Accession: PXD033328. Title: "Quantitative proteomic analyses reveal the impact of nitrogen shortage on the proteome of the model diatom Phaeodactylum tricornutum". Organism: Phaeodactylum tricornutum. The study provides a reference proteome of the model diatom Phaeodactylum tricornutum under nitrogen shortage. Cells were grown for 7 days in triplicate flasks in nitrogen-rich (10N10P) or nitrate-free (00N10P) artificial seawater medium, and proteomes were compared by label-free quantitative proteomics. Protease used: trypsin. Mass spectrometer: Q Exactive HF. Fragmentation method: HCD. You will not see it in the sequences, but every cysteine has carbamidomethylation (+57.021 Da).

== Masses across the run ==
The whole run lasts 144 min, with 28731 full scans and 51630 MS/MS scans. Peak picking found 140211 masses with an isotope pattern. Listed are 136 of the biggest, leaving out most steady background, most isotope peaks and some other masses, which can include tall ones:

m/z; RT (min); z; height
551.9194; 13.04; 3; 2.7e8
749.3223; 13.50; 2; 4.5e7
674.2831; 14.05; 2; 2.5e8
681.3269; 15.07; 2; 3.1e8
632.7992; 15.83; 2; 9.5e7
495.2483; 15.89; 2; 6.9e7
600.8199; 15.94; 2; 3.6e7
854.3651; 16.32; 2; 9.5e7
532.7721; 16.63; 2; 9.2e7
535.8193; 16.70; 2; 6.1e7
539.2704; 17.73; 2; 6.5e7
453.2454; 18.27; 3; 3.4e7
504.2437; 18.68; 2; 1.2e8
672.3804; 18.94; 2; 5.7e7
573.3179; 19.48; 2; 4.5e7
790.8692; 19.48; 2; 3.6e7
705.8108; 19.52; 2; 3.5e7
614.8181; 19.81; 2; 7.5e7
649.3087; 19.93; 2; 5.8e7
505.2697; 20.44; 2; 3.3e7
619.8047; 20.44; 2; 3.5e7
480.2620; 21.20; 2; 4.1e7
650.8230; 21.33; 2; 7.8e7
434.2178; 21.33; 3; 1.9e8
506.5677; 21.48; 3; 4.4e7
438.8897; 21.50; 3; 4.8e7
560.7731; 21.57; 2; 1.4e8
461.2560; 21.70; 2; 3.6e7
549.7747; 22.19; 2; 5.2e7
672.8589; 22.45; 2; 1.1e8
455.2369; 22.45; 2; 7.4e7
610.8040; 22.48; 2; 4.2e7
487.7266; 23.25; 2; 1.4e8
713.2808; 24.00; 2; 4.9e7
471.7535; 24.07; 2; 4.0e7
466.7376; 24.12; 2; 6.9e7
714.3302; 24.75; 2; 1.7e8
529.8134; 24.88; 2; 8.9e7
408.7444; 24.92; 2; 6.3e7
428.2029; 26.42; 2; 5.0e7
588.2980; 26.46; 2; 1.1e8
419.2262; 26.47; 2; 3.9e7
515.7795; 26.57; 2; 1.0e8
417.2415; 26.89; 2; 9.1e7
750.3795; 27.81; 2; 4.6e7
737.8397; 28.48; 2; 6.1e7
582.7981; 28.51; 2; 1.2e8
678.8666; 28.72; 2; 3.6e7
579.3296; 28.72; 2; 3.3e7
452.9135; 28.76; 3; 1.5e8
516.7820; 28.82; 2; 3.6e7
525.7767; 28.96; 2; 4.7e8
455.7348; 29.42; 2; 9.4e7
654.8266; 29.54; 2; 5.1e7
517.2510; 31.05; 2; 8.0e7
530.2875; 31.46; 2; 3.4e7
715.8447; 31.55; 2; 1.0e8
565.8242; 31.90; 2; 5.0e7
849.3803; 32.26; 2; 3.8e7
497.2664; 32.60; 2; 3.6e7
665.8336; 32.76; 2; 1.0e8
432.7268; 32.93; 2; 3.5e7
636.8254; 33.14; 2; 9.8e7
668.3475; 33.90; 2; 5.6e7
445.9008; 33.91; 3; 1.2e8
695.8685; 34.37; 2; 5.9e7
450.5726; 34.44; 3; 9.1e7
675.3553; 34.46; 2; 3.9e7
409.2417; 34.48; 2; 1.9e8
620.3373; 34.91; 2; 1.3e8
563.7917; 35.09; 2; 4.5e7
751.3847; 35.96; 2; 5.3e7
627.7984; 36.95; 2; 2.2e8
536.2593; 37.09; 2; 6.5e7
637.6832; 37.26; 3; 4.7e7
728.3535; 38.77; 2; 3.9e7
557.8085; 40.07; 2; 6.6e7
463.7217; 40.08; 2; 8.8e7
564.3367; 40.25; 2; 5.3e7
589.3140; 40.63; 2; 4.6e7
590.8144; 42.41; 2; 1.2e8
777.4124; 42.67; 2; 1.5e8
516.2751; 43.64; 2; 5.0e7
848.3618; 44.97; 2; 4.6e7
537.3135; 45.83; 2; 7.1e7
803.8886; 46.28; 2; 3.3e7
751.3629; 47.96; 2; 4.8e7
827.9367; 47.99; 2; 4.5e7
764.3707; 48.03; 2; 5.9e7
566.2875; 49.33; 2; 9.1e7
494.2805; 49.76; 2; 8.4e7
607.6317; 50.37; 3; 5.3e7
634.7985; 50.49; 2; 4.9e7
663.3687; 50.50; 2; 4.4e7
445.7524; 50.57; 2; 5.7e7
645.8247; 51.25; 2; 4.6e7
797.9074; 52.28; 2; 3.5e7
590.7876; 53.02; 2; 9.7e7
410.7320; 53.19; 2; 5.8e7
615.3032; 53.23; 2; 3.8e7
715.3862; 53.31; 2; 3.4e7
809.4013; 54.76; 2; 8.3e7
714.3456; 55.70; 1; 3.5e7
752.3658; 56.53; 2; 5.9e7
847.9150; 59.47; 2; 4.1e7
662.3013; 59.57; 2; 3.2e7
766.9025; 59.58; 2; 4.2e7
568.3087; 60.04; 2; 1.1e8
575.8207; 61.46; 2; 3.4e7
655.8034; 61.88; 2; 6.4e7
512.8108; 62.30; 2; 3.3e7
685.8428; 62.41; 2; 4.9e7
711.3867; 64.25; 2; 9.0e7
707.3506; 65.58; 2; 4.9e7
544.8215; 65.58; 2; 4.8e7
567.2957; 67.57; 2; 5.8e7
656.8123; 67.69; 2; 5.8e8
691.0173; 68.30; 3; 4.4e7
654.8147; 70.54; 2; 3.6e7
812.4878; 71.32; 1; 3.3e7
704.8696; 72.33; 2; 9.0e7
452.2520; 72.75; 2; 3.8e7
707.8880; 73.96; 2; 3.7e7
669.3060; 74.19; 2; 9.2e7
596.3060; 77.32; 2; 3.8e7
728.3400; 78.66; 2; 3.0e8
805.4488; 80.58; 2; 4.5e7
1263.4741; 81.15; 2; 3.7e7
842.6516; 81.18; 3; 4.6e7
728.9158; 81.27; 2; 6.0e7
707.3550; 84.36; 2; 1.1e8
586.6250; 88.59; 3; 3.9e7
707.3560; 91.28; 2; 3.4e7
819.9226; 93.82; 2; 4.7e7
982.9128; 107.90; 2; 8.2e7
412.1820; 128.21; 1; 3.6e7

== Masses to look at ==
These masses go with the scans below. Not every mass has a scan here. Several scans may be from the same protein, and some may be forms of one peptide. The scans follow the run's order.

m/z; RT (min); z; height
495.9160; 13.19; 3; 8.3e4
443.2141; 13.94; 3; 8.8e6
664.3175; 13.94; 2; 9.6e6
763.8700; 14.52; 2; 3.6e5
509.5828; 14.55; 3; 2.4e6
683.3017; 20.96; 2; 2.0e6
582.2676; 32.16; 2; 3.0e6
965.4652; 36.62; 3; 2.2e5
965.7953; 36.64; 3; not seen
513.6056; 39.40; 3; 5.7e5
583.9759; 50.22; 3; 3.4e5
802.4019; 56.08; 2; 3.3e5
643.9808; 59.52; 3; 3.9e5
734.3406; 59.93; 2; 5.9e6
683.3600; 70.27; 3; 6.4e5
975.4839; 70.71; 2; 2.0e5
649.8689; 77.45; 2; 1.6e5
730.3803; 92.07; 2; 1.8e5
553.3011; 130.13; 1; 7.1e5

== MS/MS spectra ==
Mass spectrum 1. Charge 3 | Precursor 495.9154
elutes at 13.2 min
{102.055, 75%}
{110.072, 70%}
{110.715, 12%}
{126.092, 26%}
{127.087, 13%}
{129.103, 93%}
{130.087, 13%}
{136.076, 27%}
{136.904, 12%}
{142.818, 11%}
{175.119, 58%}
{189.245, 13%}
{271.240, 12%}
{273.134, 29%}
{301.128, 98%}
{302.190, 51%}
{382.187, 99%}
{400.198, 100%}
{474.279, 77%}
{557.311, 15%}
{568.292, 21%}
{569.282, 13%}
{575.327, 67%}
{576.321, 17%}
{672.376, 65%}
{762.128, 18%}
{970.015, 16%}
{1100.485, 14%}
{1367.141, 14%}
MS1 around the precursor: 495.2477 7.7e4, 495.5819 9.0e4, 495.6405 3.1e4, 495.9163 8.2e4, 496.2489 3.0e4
Interpretation: HYVPAEDPTGGGKR via the M+2 peak, near certain
Protein: HMG box domain-containing protein (PHATRDRAFT_24886, B7FQD6)
Annotated peaks:
- 175.12: y1+
- 474.28: y5+
- 575.33: y6+
- 672.38: y7+
- 301.13: b2+
- 400.20: b3+
- 568.29: b5+
- 557.31: y6-H2O+
- 382.19: b3-H2O+
- 273.13: a2+
- 102.06: immonium E
- 110.07: immonium H
- 136.08: immonium Y

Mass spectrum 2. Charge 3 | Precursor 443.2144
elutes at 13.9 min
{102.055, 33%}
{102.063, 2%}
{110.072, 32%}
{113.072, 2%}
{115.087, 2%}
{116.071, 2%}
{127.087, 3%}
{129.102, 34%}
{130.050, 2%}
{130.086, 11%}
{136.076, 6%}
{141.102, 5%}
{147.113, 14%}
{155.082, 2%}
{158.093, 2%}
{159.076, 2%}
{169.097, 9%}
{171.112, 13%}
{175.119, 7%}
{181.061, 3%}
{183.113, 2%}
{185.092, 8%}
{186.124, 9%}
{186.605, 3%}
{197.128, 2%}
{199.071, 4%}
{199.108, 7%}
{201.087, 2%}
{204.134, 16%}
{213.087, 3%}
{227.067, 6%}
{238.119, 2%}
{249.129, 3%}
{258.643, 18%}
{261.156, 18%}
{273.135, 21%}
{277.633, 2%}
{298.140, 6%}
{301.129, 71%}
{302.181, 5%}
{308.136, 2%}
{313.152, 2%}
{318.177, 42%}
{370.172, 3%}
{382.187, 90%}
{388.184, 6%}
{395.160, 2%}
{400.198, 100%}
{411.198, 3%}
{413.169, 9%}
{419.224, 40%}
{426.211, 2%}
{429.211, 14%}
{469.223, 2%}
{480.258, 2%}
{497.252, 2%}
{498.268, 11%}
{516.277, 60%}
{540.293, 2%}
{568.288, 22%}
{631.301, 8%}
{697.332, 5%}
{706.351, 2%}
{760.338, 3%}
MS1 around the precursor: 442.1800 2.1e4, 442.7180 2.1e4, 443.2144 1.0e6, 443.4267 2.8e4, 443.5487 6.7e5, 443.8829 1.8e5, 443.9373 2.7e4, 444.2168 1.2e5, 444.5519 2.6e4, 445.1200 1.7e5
Interpretation: HYVPAEDPTGGGK, near certain
Protein: HMG box domain-containing protein (PHATRDRAFT_24886, B7FQD6)
Annotated peaks:
- 147.11: y1+
- 204.13: y2+
- 261.16: y3+
- 318.18: y4+
- 419.22: y5+
- 516.28: y6+
- 258.64: y6++
- 631.30: y7+
- 301.13: b2+
- 400.20: b3+
- 497.25: b4+
- 249.13: b4++
- 568.29: b5+
- 697.33: b6+
- 129.10: y1-H2O+
- 130.09: y1-NH3+
- 186.12: y2-H2O+
- 498.27: y6-H2O+
- 382.19: b3-H2O+
- 273.14: a2+
- 540.29: a5+
- 141.10: internal PA-CO
- 159.08: internal TG
- 169.10: internal PA
- 171.11: internal PT-CO
- 185.09: internal DP-CO
- 197.13: internal VP
- 199.11: internal PT
- 201.09: internal AE
- 213.09: internal DP
- 298.14: internal PAE
- 313.15: internal PTGG
- 370.17: internal PTGGG
- 413.17: internal PAED
- 102.06: immonium E
- 110.07: immonium H
- 136.08: immonium Y

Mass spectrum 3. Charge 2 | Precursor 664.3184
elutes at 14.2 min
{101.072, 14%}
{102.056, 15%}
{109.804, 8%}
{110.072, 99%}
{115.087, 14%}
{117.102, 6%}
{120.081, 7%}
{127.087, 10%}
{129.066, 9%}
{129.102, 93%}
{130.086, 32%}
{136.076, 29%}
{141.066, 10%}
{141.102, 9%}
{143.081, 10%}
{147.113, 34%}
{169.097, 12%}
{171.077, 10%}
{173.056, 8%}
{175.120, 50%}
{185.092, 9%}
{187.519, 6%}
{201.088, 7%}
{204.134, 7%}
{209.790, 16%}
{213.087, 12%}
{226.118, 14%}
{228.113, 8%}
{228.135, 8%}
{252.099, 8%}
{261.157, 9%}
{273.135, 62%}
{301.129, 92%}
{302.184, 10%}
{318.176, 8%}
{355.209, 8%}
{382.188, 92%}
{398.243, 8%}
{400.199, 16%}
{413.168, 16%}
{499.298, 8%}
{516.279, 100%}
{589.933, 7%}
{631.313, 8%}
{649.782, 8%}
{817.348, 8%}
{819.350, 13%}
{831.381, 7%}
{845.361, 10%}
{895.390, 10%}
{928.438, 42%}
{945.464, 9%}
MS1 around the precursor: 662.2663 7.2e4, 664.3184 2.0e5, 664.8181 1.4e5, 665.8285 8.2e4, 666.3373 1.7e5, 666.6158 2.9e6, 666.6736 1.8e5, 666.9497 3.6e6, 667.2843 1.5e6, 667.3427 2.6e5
Same neutral mass as scan 2, at another charge and at about the same time. Recurring here: that scan's b2+, b3+, y1+, y2+, y3+, y4+, y6+ and y7+.
Interpretation: HYVPAEDPTGGGK, near certain
Protein: HMG box domain-containing protein (PHATRDRAFT_24886, B7FQD6)
Annotated peaks:
- 147.11: y1+
- 204.13: y2+
- 261.16: y3+
- 318.18: y4+
- 516.28: y6+
- 631.31: y7+
- 831.38: y9+
- 928.44: y10+
- 301.13: b2+
- 400.20: b3+
- 129.10: y1-H2O+
- 130.09: y1-NH3+
- 382.19: b3-H2O+
- 273.14: a2+
- 141.10: internal PA-CO
- 169.10: internal PA
- 185.09: internal DP-CO
- 201.09: internal AE
- 213.09: internal DP
- 413.17: internal PAED
- 102.06: immonium E
- 110.07: immonium H
- 136.08: immonium Y

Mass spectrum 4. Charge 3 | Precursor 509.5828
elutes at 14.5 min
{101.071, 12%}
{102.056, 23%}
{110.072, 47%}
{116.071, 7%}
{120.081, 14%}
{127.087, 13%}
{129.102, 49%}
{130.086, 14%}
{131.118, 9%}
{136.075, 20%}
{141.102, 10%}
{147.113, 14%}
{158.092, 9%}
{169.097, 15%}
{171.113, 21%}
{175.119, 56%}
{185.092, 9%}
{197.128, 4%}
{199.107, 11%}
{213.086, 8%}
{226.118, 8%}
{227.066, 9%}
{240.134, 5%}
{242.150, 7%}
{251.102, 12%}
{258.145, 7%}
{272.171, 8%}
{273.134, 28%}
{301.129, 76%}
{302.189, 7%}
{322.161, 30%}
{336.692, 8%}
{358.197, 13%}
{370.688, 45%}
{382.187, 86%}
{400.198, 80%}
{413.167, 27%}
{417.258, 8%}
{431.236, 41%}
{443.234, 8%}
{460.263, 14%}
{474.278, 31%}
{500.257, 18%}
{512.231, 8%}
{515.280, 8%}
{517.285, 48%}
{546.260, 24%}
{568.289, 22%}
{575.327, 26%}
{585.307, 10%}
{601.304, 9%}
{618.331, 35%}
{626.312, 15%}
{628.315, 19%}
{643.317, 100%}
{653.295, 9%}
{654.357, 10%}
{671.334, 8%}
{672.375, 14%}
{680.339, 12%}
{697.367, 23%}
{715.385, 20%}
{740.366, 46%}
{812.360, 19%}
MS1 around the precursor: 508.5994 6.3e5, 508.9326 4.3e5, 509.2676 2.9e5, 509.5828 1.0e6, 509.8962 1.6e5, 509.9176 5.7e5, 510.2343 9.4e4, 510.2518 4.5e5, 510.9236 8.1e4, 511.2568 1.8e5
Against scan 3, the neutral mass is about 199.10 Da heavier. Shared peaks include scan 3's b2+ and b3+. Moved by the same mass: scan 3's y3+ to 460.26 (y4+ here), y4+ to 517.29 (y5+ here), y6+ to 715.39 (y7+ here).
Interpretation: HYVPAEDPTGGGK[+43.0058]R, very likely
Protein: HMG box domain-containing protein (PHATRDRAFT_24886, B7FQD6)
Annotated peaks:
- 175.12: y1+
- 460.26: y4+
- 517.29: y5+
- 618.33: y6+
- 715.39: y7+
- 358.20: y7++
- 301.13: b2+
- 400.20: b3+
- 568.29: b5+
- 812.36: b7+
- 158.09: y1-NH3+
- 443.23: y4-NH3+
- 500.26: y5-NH3+
- 601.30: y6-NH3+
- 697.37: y7-H2O+
- 382.19: b3-H2O+
- 273.13: a2+
- 141.10: internal PA-CO
- 169.10: internal PA
- 171.11: internal PT-CO
- 185.09: internal DP-CO
- 197.13: internal VP
- 199.11: internal PT
- 213.09: internal DP
- 413.17: internal PAED
- 102.06: immonium E
- 110.07: immonium H
- 136.08: immonium Y

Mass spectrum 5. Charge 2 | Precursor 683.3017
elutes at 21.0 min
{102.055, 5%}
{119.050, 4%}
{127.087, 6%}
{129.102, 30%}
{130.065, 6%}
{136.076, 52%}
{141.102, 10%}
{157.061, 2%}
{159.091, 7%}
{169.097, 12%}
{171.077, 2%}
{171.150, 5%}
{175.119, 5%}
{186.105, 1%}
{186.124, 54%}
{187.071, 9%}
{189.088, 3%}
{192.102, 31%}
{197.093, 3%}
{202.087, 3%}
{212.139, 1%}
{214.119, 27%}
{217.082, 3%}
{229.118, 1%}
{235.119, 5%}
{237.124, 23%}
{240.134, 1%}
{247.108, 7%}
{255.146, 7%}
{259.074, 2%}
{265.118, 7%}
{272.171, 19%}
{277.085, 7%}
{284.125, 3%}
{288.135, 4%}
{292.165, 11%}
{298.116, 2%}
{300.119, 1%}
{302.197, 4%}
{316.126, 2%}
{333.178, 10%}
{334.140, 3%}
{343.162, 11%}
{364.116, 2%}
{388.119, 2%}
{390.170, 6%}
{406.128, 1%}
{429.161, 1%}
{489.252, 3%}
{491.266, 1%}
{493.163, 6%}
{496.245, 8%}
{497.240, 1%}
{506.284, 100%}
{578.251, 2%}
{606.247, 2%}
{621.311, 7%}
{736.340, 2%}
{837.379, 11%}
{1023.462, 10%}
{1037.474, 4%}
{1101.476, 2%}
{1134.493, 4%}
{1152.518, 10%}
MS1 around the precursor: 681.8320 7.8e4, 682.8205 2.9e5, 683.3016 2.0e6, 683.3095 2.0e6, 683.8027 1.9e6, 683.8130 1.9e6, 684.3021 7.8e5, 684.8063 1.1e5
Interpretation: YTSEM[+15.9949]EIYKEG, very likely
Protein: HMG box domain-containing protein (PHATRDRAFT_24886, B7FQD6)
Annotated peaks:
- 333.18: y3+
- 496.25: y4+
- 1101.48: y9+
- 265.12: b2+
- 187.07: y2-H2O+
- 1037.47: y9-CH4SO+
- 247.11: b2-H2O+
- 334.14: b3-H2O+
- 237.12: a2+
- 102.06: immonium E
- 136.08: immonium Y

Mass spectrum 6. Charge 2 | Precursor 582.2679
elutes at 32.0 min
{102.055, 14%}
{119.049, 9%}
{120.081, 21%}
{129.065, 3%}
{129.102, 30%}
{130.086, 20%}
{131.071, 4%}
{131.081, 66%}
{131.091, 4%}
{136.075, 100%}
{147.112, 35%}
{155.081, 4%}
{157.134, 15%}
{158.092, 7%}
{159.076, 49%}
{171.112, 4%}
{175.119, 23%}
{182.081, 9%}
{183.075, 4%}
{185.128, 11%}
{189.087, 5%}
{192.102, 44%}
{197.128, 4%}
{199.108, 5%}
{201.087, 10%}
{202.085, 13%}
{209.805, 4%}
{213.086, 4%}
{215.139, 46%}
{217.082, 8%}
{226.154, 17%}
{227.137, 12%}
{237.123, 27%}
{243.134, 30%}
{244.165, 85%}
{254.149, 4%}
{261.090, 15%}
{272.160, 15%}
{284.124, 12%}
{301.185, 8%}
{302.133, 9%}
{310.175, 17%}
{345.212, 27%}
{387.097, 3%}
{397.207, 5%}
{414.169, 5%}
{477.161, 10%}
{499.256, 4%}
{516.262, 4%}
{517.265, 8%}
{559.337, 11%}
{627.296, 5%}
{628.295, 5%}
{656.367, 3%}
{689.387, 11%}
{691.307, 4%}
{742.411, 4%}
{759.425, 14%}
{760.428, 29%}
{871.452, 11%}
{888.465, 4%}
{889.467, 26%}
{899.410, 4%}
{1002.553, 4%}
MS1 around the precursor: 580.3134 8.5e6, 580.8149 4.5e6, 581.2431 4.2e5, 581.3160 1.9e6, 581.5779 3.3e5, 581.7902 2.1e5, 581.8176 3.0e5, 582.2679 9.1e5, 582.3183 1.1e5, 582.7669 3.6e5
Interpretation: YTSEMEIYK, very likely
Protein: HMG box domain-containing protein (PHATRDRAFT_24886, B7FQD6)
Annotated peaks:
- 147.11: y1+
- 310.18: y2+
- 899.41: y7+
- 129.10: y1-H2O+
- 130.09: y1-NH3+
- 237.12: a2+
- 102.06: immonium E
- 136.08: immonium Y
- 131.09: y1-NH3+ 13C

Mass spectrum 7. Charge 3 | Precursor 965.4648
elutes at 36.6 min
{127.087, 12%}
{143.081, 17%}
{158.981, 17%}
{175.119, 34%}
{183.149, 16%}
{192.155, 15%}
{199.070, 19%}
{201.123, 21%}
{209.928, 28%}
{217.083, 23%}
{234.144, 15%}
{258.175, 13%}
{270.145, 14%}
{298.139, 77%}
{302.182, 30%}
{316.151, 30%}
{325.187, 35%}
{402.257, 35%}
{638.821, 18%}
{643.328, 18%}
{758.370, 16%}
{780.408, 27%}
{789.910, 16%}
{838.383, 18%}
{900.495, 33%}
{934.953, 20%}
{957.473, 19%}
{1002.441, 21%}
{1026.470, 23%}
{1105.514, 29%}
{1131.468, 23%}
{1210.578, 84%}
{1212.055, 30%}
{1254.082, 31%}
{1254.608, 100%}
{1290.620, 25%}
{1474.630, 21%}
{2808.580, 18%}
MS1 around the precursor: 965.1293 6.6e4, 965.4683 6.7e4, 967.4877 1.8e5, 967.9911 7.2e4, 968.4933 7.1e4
Interpretation: DTVASPIASSTTTTSTATPEAEADADARR via the M+1 peak, very likely
Protein: Uncharacterized protein (PHATRDRAFT_49956, B7GCF6)
Annotated peaks:
- 175.12: y1+
- 402.26: y3+
- 1026.47: y20++
- 1105.51: y22++
- 1210.58: y24++
- 1254.08: y25++
- 217.08: b2+
- 316.15: b3+
- 199.07: b2-H2O+
- 298.14: b3-H2O+
- 270.15: internal ATP

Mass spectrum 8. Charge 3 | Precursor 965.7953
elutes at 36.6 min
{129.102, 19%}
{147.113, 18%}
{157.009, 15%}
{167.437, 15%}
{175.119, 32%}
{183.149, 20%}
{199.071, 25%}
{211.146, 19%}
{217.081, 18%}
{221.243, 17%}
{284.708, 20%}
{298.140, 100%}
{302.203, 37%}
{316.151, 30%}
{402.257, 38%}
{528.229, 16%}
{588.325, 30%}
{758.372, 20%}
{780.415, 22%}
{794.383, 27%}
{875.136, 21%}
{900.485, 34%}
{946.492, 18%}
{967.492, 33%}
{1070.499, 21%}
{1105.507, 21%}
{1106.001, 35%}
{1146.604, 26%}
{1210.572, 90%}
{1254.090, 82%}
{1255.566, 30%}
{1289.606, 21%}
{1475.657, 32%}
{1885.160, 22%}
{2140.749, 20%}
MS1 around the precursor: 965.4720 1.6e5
Interpretation: DTVASPIASSTTTTSTATPEAEADADARR via the M+2 peak, very likely
Protein: Uncharacterized protein (PHATRDRAFT_49956, B7GCF6)
Annotated peaks:
- 175.12: y1+
- 402.26: y3+
- 588.33: y5+
- 1105.51: y22++
- 1210.57: y24++
- 1254.09: y25++
- 1289.61: y26++
- 217.08: b2+
- 316.15: b3+
- 199.07: b2-H2O+
- 298.14: b3-H2O+
- 1106.00: y22++ 13C

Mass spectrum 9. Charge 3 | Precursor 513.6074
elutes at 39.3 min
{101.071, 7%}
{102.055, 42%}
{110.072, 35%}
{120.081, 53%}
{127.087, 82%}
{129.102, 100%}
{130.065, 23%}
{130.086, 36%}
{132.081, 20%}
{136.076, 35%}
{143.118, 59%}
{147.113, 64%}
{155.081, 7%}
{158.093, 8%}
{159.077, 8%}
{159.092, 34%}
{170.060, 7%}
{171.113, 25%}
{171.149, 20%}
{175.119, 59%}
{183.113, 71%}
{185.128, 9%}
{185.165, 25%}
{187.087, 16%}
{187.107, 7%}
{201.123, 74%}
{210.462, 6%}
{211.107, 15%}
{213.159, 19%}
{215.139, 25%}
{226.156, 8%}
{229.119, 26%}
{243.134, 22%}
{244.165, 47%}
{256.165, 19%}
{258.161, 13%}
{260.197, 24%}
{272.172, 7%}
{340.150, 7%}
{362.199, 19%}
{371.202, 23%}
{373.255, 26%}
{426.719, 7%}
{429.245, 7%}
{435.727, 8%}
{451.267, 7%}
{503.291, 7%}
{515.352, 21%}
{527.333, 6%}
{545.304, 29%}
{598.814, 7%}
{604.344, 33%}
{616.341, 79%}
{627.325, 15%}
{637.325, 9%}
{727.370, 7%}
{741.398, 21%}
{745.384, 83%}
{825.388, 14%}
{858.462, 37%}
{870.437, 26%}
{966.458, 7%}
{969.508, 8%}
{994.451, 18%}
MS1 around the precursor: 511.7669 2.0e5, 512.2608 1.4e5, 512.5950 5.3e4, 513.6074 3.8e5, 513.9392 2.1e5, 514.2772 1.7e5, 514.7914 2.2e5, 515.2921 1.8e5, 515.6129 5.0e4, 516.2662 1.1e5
Interpretation: EVEVLVEHTQSLR, very likely
Protein: Uncharacterized protein (PHATRDRAFT_49956, B7GCF6)
Annotated peaks:
- 175.12: y1+
- 503.29: y4+
- 604.34: y5+
- 741.40: y6+
- 371.20: y6++
- 870.44: y7+
- 435.73: y7++
- 969.51: y8+
- 229.12: b2+
- 158.09: y1-NH3+
- 362.20: y6-H2O++
- 426.72: y7-H2O++
- 211.11: b2-H2O+
- 340.15: b3-H2O+
- 102.06: a1+
- 201.12: a2+
- 101.07: immonium Q
- 110.07: immonium H

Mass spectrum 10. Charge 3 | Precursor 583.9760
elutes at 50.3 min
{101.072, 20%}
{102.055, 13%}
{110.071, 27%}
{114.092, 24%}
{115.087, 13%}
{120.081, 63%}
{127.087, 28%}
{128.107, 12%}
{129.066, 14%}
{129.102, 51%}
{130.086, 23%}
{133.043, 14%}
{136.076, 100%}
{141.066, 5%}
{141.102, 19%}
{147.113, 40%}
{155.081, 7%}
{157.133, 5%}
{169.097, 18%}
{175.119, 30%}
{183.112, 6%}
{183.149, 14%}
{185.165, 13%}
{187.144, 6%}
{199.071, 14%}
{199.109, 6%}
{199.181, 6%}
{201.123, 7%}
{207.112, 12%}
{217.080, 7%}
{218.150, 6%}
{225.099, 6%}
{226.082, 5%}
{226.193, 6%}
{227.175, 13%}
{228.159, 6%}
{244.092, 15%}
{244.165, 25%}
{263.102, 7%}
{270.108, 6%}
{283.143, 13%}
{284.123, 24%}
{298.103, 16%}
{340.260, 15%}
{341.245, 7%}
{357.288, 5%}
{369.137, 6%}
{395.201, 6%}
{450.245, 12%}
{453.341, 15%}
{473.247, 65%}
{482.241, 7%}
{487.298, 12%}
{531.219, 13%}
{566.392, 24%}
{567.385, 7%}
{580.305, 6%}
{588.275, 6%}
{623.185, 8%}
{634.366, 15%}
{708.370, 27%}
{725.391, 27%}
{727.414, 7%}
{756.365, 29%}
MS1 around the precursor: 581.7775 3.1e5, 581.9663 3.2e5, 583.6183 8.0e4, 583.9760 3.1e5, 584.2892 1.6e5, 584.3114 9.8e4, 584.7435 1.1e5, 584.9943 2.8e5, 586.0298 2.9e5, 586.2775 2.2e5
Interpretation: unknown

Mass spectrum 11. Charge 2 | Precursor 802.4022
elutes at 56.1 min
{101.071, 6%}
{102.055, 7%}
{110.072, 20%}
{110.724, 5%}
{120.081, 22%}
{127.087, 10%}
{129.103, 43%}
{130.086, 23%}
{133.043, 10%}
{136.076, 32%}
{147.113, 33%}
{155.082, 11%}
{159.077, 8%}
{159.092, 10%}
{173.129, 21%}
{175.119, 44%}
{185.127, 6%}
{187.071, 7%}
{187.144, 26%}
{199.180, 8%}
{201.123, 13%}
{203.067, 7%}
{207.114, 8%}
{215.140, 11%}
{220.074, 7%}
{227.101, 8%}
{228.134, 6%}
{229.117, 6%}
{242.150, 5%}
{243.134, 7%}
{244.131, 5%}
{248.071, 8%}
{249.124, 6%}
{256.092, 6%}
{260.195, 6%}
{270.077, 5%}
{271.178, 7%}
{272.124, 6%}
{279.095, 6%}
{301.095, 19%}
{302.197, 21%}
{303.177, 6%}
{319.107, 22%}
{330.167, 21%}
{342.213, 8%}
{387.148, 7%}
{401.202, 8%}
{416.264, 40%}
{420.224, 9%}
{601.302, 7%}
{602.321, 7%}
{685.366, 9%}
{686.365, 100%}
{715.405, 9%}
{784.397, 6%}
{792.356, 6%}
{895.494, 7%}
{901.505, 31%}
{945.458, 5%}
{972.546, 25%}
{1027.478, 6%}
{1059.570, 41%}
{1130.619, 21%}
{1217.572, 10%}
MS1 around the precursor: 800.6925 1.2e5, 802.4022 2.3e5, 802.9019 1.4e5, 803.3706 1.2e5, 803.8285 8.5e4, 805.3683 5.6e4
Interpretation: VGDDSASAVSIADLGAR, near certain
Protein: Phosphomannomutase (PTTT1_LOCUS23177, A0A8J9S734)
Annotated peaks:
- 175.12: y1+
- 303.18: y3+
- 416.26: y4+
- 602.32: y6+
- 715.41: y7+
- 901.51: y9+
- 972.55: y10+
- 1059.57: y11+
- 1130.62: y12+
- 272.12: b3+
- 387.15: b4+
- 129.10: a2+
- 244.13: a3+
- 242.15: internal LGA

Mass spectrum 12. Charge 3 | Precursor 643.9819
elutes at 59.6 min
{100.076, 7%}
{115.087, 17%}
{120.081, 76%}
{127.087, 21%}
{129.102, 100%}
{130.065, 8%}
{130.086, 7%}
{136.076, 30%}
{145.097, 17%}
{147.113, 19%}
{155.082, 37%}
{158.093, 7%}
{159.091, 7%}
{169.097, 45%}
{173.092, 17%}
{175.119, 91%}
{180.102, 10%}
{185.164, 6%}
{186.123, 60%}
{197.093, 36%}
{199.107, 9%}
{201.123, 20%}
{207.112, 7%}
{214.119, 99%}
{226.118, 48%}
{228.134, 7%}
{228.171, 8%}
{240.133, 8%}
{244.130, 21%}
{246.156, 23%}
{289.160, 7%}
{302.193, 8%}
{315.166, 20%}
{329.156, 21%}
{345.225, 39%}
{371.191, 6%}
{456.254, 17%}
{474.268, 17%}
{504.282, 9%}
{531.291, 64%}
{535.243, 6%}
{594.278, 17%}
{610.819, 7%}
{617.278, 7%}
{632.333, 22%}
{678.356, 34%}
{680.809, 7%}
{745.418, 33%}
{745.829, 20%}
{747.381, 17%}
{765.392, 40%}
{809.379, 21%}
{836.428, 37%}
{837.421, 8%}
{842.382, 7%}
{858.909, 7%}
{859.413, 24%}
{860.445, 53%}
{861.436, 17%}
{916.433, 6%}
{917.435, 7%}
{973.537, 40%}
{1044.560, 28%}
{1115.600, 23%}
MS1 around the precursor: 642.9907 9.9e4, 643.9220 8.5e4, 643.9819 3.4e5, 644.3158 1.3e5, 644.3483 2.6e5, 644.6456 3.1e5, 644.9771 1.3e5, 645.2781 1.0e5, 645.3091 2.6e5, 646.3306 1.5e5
Interpretation: VNVKEEFPEASFGEVAR with a sodium ion in place of a proton (+21.982 Da); the site is not settled, very likely
Protein: HMG box domain-containing protein (PHATRDRAFT_24886, B7FQD6)
Annotated peaks:
- 175.12: y1+
- 246.16: y2+
- 345.23: y3+
- 474.27: y4+
- 531.29: y5+
- 678.36: y6+
- 765.39: y7+
- 836.43: y8+
- 680.81: y12++
- 809.38: y14++
- 858.91: y15++
- 214.12: b2+
- 158.09: y1-NH3+
- 456.25: y4-H2O+
- 747.38: y7-H2O+
- 197.09: b2-NH3+
- 186.12: a2+
- 228.17: internal VK
- 120.08: immonium F

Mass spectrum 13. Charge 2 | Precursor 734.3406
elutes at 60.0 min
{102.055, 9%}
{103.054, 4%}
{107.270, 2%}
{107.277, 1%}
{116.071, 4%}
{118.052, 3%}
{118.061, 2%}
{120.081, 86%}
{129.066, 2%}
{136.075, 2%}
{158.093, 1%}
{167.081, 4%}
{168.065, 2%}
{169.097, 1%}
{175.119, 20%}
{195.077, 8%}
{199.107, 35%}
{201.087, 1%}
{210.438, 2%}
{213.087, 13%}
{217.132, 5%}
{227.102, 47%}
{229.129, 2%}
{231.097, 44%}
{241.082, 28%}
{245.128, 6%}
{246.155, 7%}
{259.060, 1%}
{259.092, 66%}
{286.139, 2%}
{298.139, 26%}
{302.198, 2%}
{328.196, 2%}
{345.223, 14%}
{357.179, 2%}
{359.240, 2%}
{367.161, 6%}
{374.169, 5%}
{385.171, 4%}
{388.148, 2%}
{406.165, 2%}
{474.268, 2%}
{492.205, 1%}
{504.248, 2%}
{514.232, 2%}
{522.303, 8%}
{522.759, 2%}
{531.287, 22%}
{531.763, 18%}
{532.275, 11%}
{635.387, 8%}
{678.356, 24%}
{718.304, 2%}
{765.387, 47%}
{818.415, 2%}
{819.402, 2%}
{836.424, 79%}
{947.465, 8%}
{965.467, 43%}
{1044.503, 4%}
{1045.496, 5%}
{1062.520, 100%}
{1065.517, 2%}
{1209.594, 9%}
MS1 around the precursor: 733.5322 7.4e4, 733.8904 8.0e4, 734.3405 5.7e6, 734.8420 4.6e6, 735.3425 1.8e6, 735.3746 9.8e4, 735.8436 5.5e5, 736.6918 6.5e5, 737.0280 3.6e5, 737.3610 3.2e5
Compared with scan 12, the neutral mass is about 462.26 Da lighter. Shared peaks include that scan's y1+, y2+, y3+, y4+, y5+, y6+, y7+ and y8+.
Interpretation: EEFPEASFGEVAR, near certain
Protein: HMG box domain-containing protein (PHATRDRAFT_24886, B7FQD6)
Annotated peaks:
- 175.12: y1+
- 246.16: y2+
- 345.22: y3+
- 474.27: y4+
- 531.29: y5+
- 678.36: y6+
- 765.39: y7+
- 836.42: y8+
- 965.47: y9+
- 1062.52: y10+
- 531.76: y10++
- 1209.59: y11+
- 259.09: b2+
- 406.17: b3+
- 158.09: y1-NH3+
- 229.13: y2-NH3+
- 328.20: y3-NH3+
- 818.42: y8-H2O+
- 819.40: y8-NH3+
- 947.47: y9-H2O+
- 1044.50: y10-H2O+
- 1045.50: y10-NH3+
- 522.76: y10-H2O++
- 241.08: b2-H2O+
- 388.15: b3-H2O+
- 102.06: a1+
- 231.10: a2+
- 199.11: internal PE-CO
- 201.09: internal EA
- 217.13: internal FP-CO
- 227.10: internal PE
- 245.13: internal FP
- 286.14: internal GEV
- 298.14: internal PEA
- 357.18: internal GEVA
- 374.17: internal EFP
- 385.17: internal PEAS
- 120.08: immonium F

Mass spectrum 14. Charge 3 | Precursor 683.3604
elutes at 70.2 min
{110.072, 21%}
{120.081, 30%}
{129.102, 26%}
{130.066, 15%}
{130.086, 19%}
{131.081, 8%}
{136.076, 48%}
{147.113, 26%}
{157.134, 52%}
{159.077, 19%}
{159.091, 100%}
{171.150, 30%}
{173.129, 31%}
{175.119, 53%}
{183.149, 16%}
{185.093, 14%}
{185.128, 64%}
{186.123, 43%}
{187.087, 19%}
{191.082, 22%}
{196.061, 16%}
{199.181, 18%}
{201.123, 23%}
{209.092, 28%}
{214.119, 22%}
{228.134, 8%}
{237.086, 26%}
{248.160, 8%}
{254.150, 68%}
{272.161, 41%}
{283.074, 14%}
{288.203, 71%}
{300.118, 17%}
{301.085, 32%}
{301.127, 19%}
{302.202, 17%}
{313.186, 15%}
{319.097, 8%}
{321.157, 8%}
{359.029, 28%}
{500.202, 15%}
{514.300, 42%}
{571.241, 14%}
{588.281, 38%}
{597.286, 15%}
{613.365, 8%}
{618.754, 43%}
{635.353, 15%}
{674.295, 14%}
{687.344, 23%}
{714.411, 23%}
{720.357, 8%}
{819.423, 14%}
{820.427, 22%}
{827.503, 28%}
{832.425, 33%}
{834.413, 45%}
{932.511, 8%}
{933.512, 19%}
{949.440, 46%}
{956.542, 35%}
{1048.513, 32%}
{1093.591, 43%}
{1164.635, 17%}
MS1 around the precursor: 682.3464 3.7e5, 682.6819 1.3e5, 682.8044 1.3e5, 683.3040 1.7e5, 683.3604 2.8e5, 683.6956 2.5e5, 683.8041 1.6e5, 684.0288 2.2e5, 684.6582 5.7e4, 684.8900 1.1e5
Interpretation: LASLPSDEAAHELTVPELR, near certain
Protein: Uncharacterized protein (PHATRDRAFT_49956, B7GCF6)
Annotated peaks:
- 175.12: y1+
- 288.20: y2+
- 514.30: y4+
- 613.37: y5+
- 714.41: y6+
- 827.50: y7+
- 956.54: y8+
- 1093.59: y9+
- 1164.64: y10+
- 832.43: y15++
- 185.13: b2+
- 272.16: b3+
- 254.15: b3-H2O+
- 157.13: a2+
- 300.12: internal PSD
- 500.20: internal PSDEA
- 110.07: immonium H

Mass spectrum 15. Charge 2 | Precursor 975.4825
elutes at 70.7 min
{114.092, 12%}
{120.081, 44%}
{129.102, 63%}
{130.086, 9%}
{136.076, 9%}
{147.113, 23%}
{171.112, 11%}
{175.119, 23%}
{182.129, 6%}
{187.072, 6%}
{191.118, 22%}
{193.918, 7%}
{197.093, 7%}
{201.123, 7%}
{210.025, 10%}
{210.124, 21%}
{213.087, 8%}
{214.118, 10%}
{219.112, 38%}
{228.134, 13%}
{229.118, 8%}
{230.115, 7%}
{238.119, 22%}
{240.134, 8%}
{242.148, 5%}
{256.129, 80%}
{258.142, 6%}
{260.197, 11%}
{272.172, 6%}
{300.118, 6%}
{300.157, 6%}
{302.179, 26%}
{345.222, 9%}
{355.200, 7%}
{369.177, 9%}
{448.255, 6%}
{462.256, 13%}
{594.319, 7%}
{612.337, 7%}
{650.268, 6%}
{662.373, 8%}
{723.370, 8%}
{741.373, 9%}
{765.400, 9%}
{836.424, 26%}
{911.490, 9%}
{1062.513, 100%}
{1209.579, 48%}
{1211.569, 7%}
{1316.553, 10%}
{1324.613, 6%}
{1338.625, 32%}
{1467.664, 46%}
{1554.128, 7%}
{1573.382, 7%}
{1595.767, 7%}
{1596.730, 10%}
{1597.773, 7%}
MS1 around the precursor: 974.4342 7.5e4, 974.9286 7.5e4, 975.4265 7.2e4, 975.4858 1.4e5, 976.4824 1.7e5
Compared with scan 12, the neutral mass is about 20.03 Da heavier. The peaks in common include scan 12's y1+, y3+, y7+ and y8+.
Interpretation: [+42.0106]-VNVKEEFPEASFGEVAR, likely
Protein: HMG box domain-containing protein (PHATRDRAFT_24886, B7FQD6), if the peptide is right
Annotated peaks:
- 175.12: y1+
- 345.22: y3+
- 765.40: y7+
- 836.42: y8+
- 1062.51: y10+
- 1209.58: y11+
- 1338.63: y12+
- 1467.66: y13+
- 1595.77: y14+
- 256.13: b2+
- 355.20: b3+
- 612.34: b5+
- 741.37: b6+
- 238.12: b2-H2O+
- 594.32: b5-H2O+
- 723.37: b6-H2O+
- 114.09: a1+
- 228.13: a2+
- 171.11: internal VA
- 187.07: internal GE
- 201.12: internal EV-CO
- 214.12: internal NV
- 229.12: internal EV
- 240.13: internal KE-H2O
- 258.14: internal KE
- 300.16: internal EVA
- 120.08: immonium F

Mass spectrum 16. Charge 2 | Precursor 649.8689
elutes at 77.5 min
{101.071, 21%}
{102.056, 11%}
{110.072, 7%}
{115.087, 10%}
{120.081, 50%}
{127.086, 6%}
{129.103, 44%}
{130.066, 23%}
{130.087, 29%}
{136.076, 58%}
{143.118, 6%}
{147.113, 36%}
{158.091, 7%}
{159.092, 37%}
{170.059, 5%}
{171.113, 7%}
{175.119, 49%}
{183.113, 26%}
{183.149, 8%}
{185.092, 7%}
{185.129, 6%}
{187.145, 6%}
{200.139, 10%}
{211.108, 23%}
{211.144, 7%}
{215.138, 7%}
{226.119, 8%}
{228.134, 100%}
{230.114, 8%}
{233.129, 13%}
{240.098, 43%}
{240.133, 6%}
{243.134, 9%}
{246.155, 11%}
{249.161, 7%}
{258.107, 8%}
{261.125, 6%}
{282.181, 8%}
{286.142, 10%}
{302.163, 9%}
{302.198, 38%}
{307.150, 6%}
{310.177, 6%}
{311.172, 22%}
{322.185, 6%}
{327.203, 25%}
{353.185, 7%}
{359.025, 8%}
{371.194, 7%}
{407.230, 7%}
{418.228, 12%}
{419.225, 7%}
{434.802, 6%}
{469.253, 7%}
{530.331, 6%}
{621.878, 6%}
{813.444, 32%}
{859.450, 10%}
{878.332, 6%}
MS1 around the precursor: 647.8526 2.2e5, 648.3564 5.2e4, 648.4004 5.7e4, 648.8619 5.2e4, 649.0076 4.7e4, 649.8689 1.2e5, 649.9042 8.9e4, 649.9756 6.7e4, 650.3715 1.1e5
Interpretation: LNVLEQALAAEK, likely
Protein: NFACT RNA-binding domain-containing protein (PHATRDRAFT_41064, B7GD70), if the peptide is right
Annotated peaks:
- 147.11: y1+
- 418.23: y4+
- 859.45: y8+
- 228.13: b2+
- 327.20: b3+
- 129.10: y1-H2O+
- 130.09: y1-NH3+
- 211.11: b2-NH3+
- 310.18: b3-NH3+
- 200.14: a2+
- 371.19: internal LEQ
- 101.07: immonium Q
- 102.06: immonium E

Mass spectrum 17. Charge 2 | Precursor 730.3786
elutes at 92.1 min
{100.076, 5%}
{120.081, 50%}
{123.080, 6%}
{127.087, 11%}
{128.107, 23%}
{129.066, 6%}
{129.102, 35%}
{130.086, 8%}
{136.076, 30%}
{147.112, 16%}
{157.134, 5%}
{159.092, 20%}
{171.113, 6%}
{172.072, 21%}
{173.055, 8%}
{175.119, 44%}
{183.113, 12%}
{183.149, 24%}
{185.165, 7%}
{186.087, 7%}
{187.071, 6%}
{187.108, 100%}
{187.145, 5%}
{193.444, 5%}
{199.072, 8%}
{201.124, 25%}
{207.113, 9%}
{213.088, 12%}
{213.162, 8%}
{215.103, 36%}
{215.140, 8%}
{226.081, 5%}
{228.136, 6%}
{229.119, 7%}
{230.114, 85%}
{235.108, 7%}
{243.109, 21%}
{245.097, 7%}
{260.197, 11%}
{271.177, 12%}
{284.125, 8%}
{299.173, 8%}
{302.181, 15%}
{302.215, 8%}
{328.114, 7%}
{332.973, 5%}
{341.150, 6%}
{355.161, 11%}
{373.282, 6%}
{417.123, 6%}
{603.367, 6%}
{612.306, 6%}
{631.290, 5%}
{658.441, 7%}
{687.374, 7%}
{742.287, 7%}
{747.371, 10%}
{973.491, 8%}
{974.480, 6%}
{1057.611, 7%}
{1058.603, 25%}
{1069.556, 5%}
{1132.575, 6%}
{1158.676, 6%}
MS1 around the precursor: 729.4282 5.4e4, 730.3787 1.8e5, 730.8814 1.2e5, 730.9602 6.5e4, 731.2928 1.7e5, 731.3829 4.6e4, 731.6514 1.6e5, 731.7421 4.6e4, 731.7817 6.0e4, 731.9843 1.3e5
Interpretation: DVLDDDAITEIIK, near certain
Protein: Eukaryotic translation initiation factor 3 30 kDa subunit (PTTT1_LOCUS49856, A0A8J9X6Y9)
Annotated peaks:
- 147.11: y1+
- 260.20: y2+
- 373.28: y3+
- 603.37: y5+
- 1132.58: y10+
- 215.10: b2+
- 129.10: y1-H2O+
- 130.09: y1-NH3+
- 187.11: a2+
- 417.12: internal DDDA

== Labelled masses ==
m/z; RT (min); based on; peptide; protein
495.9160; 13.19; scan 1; HYVPAEDPTGGGKR via the M+2 peak; HMG box domain-containing protein (B7FQD6)
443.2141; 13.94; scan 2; HYVPAEDPTGGGK; HMG box domain-containing protein (B7FQD6)
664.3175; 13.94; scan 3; HYVPAEDPTGGGK; HMG box domain-containing protein (B7FQD6)
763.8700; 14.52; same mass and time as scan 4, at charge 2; HYVPAEDPTGGGK[+43.0058]R; HMG box domain-containing protein (B7FQD6)
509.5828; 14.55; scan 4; HYVPAEDPTGGGK[+43.0058]R; HMG box domain-containing protein (B7FQD6)
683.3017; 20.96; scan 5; YTSEM[+15.9949]EIYKEG; HMG box domain-containing protein (B7FQD6)
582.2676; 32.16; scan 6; YTSEMEIYK; HMG box domain-containing protein (B7FQD6)
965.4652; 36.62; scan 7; DTVASPIASSTTTTSTATPEAEADADARR via the M+1 peak; Uncharacterized protein (B7GCF6)
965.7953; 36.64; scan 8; DTVASPIASSTTTTSTATPEAEADADARR via the M+2 peak; Uncharacterized protein (B7GCF6)
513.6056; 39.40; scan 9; EVEVLVEHTQSLR; Uncharacterized protein (B7GCF6)
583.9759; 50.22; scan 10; unknown; -
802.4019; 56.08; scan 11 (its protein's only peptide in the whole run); VGDDSASAVSIADLGAR; Phosphomannomutase (A0A8J9S734) (rests on one peptide)
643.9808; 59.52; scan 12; VNVKEEFPEASFGEVAR with a sodium ion in place of a proton (+21.982 Da) (unlocalised); HMG box domain-containing protein (B7FQD6)
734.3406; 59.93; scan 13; EEFPEASFGEVAR; HMG box domain-containing protein (B7FQD6)
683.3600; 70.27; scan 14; LASLPSDEAAHELTVPELR; Uncharacterized protein (B7GCF6)
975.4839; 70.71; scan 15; [+42.0106]-VNVKEEFPEASFGEVAR (uncertain); HMG box domain-containing protein (B7FQD6), if the peptide is right
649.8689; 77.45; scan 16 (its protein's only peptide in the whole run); LNVLEQALAAEK (uncertain); NFACT RNA-binding domain-containing protein (B7GD70), if the peptide is right (rests on one peptide)
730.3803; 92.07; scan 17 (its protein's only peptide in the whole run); DVLDDDAITEIIK; Eukaryotic translation initiation factor 3 30 kDa subunit (A0A8J9X6Y9) (rests on one peptide)
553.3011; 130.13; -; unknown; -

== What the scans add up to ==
- Scans 1, 2, 3, 4, 5, 6, 12 and 13: 6 peptides of HMG box domain-containing protein (PHATRDRAFT_24886, B7FQD6). These scans cover residues 57-73, 107-120 and 190-200 of its 200 residues. Scan 15 may belong here too.
- Scans 7, 8, 9 and 14: 3 peptides of Uncharacterized protein (PHATRDRAFT_49956, B7GCF6). These scans cover residues 108-155 and 283-295 of its 349 residues.